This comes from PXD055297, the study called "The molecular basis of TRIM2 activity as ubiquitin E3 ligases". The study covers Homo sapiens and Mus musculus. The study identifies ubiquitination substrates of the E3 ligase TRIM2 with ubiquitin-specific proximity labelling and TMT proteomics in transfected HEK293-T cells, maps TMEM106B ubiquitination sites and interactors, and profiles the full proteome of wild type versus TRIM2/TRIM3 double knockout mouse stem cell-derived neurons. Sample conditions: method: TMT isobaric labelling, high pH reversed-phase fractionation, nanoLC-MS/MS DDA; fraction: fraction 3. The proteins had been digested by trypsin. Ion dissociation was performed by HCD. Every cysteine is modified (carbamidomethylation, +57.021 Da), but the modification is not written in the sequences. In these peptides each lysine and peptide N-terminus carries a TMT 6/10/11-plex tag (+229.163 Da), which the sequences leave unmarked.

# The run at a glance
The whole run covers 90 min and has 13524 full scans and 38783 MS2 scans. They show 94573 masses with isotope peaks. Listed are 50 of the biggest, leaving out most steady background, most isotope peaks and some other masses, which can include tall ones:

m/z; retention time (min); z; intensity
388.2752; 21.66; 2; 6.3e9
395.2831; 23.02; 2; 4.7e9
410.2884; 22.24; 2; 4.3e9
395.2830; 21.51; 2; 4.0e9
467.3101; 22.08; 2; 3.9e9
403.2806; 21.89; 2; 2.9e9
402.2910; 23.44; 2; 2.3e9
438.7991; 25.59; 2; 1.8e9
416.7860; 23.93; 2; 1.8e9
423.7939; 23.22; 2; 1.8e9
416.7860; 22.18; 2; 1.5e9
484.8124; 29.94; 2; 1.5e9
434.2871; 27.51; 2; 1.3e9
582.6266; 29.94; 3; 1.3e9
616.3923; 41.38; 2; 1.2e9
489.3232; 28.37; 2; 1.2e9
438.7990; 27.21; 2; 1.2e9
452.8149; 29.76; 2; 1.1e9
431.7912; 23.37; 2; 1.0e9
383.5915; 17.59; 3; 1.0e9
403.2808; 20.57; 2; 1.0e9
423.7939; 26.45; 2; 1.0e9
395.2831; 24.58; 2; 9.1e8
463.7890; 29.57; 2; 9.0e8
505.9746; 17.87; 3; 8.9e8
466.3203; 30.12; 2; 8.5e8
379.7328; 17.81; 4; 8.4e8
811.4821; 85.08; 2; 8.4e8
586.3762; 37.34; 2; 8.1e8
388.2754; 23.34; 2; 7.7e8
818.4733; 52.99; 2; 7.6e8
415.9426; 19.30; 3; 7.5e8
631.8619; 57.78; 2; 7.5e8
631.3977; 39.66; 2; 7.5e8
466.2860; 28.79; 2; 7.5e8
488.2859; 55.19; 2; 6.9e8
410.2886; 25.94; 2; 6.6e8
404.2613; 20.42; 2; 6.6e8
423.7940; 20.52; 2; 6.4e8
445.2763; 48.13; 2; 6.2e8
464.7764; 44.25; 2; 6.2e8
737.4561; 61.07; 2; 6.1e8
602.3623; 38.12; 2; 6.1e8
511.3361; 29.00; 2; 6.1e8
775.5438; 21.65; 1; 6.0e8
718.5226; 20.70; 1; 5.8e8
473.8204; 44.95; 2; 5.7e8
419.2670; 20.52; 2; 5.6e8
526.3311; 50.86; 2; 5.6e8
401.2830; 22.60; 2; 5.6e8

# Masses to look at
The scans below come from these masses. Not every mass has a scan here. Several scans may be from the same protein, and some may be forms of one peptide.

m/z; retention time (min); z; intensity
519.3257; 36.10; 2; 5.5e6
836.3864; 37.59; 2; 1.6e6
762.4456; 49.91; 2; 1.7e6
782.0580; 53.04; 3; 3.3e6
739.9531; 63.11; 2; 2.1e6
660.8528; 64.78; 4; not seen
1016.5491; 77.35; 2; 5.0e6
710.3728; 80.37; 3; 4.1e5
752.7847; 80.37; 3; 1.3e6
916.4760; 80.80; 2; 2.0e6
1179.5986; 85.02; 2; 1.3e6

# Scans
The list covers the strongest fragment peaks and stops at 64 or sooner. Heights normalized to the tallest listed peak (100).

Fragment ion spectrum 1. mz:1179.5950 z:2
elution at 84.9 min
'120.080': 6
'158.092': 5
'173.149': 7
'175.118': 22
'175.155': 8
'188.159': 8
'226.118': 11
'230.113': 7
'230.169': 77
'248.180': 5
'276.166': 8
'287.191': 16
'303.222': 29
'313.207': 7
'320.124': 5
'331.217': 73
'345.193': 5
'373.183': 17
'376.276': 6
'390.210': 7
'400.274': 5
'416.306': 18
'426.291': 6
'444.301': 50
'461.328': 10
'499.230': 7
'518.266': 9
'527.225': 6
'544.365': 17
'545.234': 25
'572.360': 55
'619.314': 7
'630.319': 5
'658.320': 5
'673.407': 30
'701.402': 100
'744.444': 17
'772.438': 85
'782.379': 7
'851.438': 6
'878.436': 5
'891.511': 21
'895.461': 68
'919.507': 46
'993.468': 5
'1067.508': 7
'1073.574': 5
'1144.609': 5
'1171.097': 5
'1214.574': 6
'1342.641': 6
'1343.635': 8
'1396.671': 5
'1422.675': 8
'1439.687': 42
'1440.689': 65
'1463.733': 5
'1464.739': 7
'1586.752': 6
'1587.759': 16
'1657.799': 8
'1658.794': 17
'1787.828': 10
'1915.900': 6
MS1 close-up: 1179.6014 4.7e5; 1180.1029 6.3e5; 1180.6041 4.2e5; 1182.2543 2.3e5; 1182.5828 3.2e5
Matched peaks: immonium F 120.080 | y1-NH3 158.092 | y1 175.118 | int(PGA) 226.118 | int(TQ) 230.113 | intact tag 230.169 | y2 276.166 | a1 303.222 | int(FGD) 320.124 | b1 331.217 | y3-NH3 373.183 | y3 390.210 | a2 416.306 | b2-H2O 426.291 | b2 444.301 | y4 518.266 | a3 544.365 | int(PGAFGD) 545.234 | b3 572.360 | y5 619.314 | a4 673.407 | b4 701.402 | a5 744.444 | b5 772.438 | y6 782.379 | y7-NH3 878.436 | a6 891.511 | y7 895.461 | b6 919.507 | y8-NH3 993.468 | y9 1067.508 | b8 1073.574 | b9 1144.609 | y10 1214.574 | y12 1342.641 | y12 iso1 1343.635 | y13 1439.687 | y13 iso1 1440.689 | b12 1463.733 | b12 iso1 1464.739 | y14 1586.752 | y15 1657.799
Proposed peptides:
  TLQEAFPGAFGDLYTQNTR (prob. 0.99)
From: Glypican-1 (Gpc1, Q9QZF2)

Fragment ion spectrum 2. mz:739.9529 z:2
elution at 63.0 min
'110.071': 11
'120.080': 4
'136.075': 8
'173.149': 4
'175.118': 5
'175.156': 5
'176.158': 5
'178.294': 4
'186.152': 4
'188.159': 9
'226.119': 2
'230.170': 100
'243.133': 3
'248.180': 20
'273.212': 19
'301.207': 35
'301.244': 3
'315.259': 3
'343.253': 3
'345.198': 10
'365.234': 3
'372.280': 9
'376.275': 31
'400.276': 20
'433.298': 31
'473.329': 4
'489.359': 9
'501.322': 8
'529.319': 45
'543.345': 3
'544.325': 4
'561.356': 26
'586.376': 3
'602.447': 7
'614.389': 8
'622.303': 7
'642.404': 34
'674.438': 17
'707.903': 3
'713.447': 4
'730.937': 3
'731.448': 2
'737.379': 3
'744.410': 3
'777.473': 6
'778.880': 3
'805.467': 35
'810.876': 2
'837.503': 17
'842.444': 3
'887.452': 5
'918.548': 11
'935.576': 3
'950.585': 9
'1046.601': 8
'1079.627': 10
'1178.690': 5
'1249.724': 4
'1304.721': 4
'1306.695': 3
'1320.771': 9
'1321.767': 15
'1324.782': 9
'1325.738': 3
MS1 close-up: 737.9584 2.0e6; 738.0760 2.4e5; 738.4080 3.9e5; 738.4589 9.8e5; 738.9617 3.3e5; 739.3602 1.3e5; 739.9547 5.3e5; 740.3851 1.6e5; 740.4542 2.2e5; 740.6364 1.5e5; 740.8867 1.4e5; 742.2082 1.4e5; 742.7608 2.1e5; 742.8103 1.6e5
Matched peaks: immonium Y 136.075 | intact tag 230.170 | int(EI) 243.133 | a1 273.212 | b1 301.207 | a2 372.280 | y1 376.275 | b2 400.276 | y2 433.298 | a3 501.322 | b3 529.319 | y3-H2O 543.345 | y3-NH3 544.325 | y3 561.356 | b4 642.404 | y4 674.438 | a5 777.473 | b5 805.467 | y5 837.503 | b6 918.548 | y6 950.585 | b7 1046.601 | y7 1079.627 | y8 1178.690
Proposed peptides:
  AVEIYIQGK (prob. 0.50)
  AVELYIQGK (prob. 0.50)
I/L variants: identical fragment masses.
From: Voltage-dependent calcium channel subunit alpha-2/delta-1 (Cacna2d1, O08532)

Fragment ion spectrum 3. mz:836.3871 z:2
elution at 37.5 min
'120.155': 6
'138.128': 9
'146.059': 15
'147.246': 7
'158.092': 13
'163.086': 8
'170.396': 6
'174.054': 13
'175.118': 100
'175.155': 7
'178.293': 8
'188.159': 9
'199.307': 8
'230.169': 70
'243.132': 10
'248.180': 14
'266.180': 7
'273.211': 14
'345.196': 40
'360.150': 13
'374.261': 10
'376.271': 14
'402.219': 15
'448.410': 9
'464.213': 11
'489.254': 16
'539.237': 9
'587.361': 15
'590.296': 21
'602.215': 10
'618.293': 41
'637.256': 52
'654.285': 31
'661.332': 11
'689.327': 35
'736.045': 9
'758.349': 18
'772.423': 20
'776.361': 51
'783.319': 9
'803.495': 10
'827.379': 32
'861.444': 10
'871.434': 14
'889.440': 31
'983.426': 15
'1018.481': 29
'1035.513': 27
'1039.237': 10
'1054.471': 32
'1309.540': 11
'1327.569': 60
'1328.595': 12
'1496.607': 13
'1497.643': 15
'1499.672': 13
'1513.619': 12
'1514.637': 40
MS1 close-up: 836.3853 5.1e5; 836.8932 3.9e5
Matched peaks: y1-NH3 158.092 | y1 175.118 | intact tag 230.169 | int(LE) 243.132 | b1 345.196 | y3-NH3 360.150 | b2 402.219 | y4 464.213 | b3 489.254 | a4 590.296 | b4 618.293 | y5-NH3 637.256 | y5 654.285 | a5 661.332 | b5 689.327 | b6-H2O 758.349 | b6 776.361 | y6 783.319 | prec-H2O²⁺ 827.379 | a7 861.444 | b7-H2O 871.434 | b7 889.440 | y8 983.426 | b8 1018.481 | y9 1054.471 | y12-H2O 1309.540 | y12 1327.569 | b12 1497.643
Proposed peptides:
  DGSEASLEW(+3.99)SSDR (prob. 0.90)
From: Laminin subunit gamma-1 (Lamc1, P02468)

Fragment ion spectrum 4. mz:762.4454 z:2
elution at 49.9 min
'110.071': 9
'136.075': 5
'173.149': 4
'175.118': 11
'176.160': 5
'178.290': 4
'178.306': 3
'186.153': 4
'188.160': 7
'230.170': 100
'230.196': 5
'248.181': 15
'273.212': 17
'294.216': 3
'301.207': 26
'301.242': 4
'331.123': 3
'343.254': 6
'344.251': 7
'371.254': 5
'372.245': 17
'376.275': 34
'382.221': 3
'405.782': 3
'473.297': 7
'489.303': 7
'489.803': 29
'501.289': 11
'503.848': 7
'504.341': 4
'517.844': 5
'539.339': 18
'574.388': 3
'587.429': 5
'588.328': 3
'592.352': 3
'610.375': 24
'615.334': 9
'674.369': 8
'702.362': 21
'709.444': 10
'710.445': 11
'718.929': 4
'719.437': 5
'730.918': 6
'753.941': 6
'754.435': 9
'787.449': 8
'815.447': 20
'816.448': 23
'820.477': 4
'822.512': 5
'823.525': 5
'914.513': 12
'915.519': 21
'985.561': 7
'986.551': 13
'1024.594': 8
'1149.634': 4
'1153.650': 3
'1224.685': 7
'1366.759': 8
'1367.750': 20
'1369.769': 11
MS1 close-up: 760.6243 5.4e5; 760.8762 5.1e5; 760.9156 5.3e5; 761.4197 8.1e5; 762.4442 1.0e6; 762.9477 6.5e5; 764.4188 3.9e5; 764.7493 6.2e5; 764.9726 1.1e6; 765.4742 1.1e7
Matched peaks: immonium Y 136.075 | intact tag 230.170 | a1 273.212 | b1 301.207 | int(ENS) 331.123 | a2 344.251 | b2 372.245 | y1 376.275 | a3 473.297 | b3 501.289 | y2 539.339 | y3 610.375 | b4 615.334 | a5 674.369 | b5 702.362 | y4 709.444 | a6 787.449 | b6 815.447 | b7 914.513
Proposed peptides:
  AAENSLVAYK (prob. 0.99)
From: 14-3-3 protein epsilon (Ywhae, P62259)

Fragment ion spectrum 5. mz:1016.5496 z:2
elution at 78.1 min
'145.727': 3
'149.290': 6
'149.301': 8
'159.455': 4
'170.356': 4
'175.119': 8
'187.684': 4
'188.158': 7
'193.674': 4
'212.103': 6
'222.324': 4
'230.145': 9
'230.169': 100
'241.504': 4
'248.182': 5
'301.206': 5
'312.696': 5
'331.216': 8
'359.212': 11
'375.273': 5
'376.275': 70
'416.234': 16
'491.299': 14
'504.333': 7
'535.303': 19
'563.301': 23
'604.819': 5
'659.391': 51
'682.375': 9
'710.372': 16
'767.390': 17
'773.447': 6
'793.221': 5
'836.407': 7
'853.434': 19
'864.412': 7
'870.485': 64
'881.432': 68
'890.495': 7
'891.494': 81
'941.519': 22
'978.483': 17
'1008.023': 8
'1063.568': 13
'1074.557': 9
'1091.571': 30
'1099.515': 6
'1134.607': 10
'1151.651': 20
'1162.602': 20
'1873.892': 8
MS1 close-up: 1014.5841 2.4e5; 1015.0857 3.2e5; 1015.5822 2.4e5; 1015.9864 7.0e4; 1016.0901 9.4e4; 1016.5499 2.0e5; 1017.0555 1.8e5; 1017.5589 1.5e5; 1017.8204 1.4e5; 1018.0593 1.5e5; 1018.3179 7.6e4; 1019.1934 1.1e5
Matched peaks: int(NP) 212.103 | intact tag 230.169 | a1 331.216 | b1 359.212 | y1 376.275 | b2 416.234 | y2 491.299 | a3 535.303 | b3 563.301 | y4 659.391 | a4 682.375 | b4 710.372 | b5 767.390 | a6 853.434 | b6-NH3 864.412 | y6 870.485 | b6 881.432 | y7 941.519 | b7 978.483 | prec-NH3²⁺ 1008.023 | a8 1063.568 | b8 1091.571 | a9 1134.607 | y9 1151.651 | b9 1162.602
Proposed peptides:
  EGFFGNPLAPNPADK (prob. 0.99)
From: Laminin subunit gamma-1 (Lamc1, P02468)

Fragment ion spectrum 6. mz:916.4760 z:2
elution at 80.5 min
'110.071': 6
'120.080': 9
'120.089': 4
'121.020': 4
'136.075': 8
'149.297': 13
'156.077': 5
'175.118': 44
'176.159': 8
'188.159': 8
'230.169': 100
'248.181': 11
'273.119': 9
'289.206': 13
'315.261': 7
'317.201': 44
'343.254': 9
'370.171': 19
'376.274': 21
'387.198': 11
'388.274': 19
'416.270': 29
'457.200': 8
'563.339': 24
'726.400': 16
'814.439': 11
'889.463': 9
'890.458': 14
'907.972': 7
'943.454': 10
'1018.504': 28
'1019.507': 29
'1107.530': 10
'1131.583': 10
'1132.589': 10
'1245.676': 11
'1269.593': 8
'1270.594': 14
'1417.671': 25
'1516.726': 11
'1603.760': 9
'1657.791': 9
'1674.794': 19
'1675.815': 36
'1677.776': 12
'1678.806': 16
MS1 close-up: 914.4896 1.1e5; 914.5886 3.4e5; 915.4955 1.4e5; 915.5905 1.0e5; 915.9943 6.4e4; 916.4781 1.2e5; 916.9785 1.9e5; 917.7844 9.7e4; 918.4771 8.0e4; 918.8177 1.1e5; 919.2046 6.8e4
Matched peaks: immonium F 120.080 | immonium Y 136.075 | y1 175.118 | intact tag 230.169 | y2-NH3 273.119 | a1 289.206 | b1 317.201 | y3-NH3 370.171 | y3 387.198 | a2 388.274 | b2 416.270 | y4-NH3 457.200 | b3 563.339 | b4 726.400 | y7 814.439 | b5 889.463 | b6 1018.504 | b6 iso1 1019.507 | b7 1131.583 | b7 iso1 1132.589
Proposed peptides:
  SVFYYEILNSPDR (prob. 0.99)
From: 14-3-3 protein epsilon (Ywhae, P62259)

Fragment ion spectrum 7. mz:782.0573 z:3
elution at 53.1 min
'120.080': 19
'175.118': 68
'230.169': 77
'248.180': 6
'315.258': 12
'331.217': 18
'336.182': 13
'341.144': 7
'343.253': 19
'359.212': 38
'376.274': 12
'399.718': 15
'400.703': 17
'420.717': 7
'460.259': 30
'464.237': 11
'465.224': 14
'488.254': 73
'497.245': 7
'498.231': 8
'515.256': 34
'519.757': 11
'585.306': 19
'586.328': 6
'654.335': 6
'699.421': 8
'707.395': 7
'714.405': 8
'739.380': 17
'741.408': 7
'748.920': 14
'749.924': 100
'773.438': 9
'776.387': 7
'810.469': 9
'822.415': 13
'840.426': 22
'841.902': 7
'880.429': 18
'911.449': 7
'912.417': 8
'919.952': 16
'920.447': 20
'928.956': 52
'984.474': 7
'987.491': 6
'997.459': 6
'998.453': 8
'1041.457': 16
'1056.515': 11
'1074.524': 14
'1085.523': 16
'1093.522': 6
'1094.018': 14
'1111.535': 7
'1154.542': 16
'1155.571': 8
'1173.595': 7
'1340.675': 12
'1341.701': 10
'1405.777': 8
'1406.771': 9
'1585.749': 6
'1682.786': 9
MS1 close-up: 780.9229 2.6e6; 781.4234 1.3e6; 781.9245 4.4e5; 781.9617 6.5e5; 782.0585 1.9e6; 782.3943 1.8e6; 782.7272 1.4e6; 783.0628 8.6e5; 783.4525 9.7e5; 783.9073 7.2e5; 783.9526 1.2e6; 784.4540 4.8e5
Matched peaks: immonium F 120.080 | y1 175.118 | intact tag 230.169 | a1 331.217 | y5²⁺ 336.182 | int(PQD) 341.144 | b1 359.212 | y6²⁺ 400.703 | a2 460.259 | y7²⁺ 465.224 | b2 488.254 | y4-H2O 497.245 | y4-NH3 498.231 | y4 515.256 | b3 585.306 | y5-NH3 654.335 | b5 739.380 | prec-NH3³⁺ 776.387 | b6-H2O 822.415 | b6 840.426 | y15²⁺ 880.429 | y7-NH3 912.417 | y16-H2O²⁺ 919.952 | y16-NH3²⁺ 920.447 | y16²⁺ 928.956 | y17-H2O²⁺ 984.474 | b7 987.491 | y8-NH3 1041.457 | b8-H2O 1056.515 | b8 1074.524 | b17²⁺ 1085.523 | y9-NH3 1154.542 | b9 1173.595
Proposed peptides:
  EEPPGTFSVIEEERPQDR (prob. 0.99)
From: Anaphase-promoting complex subunit 2 (Anapc2, Q8BZQ7)

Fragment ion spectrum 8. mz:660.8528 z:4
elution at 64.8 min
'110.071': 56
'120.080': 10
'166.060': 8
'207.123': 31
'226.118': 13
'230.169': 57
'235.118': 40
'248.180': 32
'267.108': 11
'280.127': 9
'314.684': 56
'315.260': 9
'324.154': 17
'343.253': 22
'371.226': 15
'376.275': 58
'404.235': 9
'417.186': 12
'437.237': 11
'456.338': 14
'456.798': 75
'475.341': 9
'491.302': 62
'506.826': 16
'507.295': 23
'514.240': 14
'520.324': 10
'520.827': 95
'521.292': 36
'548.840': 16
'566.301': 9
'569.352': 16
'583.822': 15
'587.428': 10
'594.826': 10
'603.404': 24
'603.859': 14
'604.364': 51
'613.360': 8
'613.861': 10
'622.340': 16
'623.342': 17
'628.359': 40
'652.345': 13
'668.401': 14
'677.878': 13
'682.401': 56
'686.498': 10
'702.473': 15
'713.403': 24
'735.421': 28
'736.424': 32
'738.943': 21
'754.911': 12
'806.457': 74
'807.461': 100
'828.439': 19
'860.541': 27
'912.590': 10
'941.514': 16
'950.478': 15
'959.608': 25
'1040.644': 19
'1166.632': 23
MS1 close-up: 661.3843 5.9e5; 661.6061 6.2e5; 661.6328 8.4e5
Matched peaks: immonium H 110.071 | immonium F 120.080 | intact tag 230.169 | y3²⁺ 314.684 | a1 315.260 | b1 343.253 | y4²⁺ 371.226 | y1 376.275 | b2 456.338 | y2 491.302 | b8²⁺ 548.840 | b3 603.404 | b9²⁺ 613.360 | b9²⁺ iso1 613.861 | y3 628.359 | b10²⁺ 677.878 | b4 702.473 | b11²⁺ 713.403 | b12-H2O²⁺ 754.911 | b13²⁺ 828.439 | b6 860.541 | b15²⁺ 950.478 | b7 959.608
Proposed peptides:
  ILFVTGVHEEATEEDIHDK (prob. 0.99)
From: RNA-binding protein 8A (Rbm8a, Q9CWZ3)

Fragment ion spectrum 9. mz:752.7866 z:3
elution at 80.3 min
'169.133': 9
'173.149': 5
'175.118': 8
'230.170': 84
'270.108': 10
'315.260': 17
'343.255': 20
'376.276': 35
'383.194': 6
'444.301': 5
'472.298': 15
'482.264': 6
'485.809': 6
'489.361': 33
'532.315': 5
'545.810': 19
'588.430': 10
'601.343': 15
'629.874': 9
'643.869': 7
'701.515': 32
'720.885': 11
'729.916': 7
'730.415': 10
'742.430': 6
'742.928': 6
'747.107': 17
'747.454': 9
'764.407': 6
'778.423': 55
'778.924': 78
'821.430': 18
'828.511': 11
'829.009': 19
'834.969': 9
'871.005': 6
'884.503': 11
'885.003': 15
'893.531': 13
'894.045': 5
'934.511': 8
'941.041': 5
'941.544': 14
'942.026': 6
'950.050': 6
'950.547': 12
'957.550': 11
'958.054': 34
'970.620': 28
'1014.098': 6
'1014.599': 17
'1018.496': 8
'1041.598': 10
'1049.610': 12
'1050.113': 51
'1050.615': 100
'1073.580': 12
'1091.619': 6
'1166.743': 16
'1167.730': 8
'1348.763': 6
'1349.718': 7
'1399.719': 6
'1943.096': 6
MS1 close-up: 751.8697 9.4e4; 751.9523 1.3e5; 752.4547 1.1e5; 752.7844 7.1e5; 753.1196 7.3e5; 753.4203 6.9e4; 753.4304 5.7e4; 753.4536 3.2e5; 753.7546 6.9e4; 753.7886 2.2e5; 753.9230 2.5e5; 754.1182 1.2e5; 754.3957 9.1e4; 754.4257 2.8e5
Matched peaks: intact tag 230.170 | int(PGD) 270.108 | a1 315.260 | b1 343.255 | y1 376.276 | int(PGDL) 383.194 | a2 444.301 | b2 472.298 | int(PGDLV) 482.264 | y7²⁺ 485.809 | y2 489.361 | b7²⁺ 545.810 | y3 588.430 | b3 601.343 | b9²⁺ 643.869 | y4 701.515 | prec-NH3³⁺ 747.107 | b4 764.407 | b12²⁺ 778.423 | b12²⁺ iso1 778.924 | b5 821.430 | y13²⁺ 828.511 | y13²⁺ iso1 829.009 | b13²⁺ 834.969 | b14²⁺ 884.503 | b14²⁺ iso1 885.003 | b6 934.511 | b15²⁺ 941.041 | y15²⁺ 957.550 | y7 970.620 | b7-NH3 1073.580 | y9 1166.743
Proposed peptides:
  IEEYGLRPVPGDLVLK (prob. 0.99)
From: Pseudouridylate synthase 7 homolog (Pus7, Q91VU7)

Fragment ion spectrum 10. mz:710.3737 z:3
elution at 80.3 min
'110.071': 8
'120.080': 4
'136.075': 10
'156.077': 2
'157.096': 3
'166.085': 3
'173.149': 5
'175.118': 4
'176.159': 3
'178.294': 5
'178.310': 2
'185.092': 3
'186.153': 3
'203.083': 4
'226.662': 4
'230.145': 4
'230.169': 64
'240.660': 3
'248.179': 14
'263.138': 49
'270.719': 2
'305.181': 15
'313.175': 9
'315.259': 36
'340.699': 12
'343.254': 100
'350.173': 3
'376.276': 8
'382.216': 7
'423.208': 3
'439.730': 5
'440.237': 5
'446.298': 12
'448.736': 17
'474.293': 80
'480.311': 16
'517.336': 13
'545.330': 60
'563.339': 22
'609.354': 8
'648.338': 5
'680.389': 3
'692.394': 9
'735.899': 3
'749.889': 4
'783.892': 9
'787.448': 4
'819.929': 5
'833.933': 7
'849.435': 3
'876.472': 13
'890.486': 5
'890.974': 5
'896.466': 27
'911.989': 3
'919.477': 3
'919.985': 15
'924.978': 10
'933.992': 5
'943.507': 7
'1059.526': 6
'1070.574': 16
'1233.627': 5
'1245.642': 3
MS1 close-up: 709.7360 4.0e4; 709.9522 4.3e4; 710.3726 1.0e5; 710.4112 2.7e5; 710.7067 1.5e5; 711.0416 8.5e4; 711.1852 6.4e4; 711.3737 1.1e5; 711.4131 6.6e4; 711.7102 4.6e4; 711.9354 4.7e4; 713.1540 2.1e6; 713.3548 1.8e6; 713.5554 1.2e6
Matched peaks: immonium H 110.071 | immonium F 120.080 | immonium Y 136.075 | int(SP-CO) 157.096 | y1 166.085 | int(SP) 185.092 | intact tag 230.169 | b2²⁺ 240.660 | y2 263.138 | b3²⁺ 305.181 | a1 315.259 | b4²⁺ 340.699 | b1 343.254 | y3 350.173 | b5-H2O²⁺ 382.216 | b6-H2O²⁺ 439.730 | int(PWR) 440.237 | b6²⁺ 448.736 | b2 480.311 | b3 609.354 | b4 680.389 | b10²⁺ 749.889 | y7 787.448 | b12²⁺ 833.933 | b6 896.466 | b14-H2O²⁺ 924.978 | b14²⁺ 933.992 | b7 1059.526 | y9 1070.574 | y10 1233.627
Proposed peptides:
  LHEATDYPWRPALSPF (prob. 0.99)
From: Laminin subunit gamma-1 (Lamc1, P02468)

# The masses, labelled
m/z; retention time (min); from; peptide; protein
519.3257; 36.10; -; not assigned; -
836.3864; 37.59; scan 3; DGSEASLEW(+3.99)SSDR; Lamc1
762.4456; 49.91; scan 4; AAENSLVAYK; Ywhae
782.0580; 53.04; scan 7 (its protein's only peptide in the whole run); EEPPGTFSVIEEERPQDR; Anapc2 (rests on one peptide)
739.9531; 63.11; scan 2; AVEIYIQGK (I or L uncertain); Cacna2d1
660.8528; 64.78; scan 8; ILFVTGVHEEATEEDIHDK; Rbm8a
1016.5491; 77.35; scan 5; EGFFGNPLAPNPADK; Lamc1
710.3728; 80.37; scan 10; LHEATDYPWRPALSPF; Lamc1
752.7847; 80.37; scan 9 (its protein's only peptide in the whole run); IEEYGLRPVPGDLVLK; Pus7 (rests on one peptide)
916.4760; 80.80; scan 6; SVFYYEILNSPDR; Ywhae
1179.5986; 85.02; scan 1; TLQEAFPGAFGDLYTQNTR; Gpc1

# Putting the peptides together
- Scans 3, 5 and 10: 3 peptides of Laminin subunit gamma-1 (Lamc1, P02468). These scans cover residues 530-542, 625-640 and 864-878 of its 1607 residues.
- Scans 4 and 6: 2 peptides of 14-3-3 protein epsilon (Ywhae, P62259). These scans cover residues 144-153 and 178-190 of its 255 residues.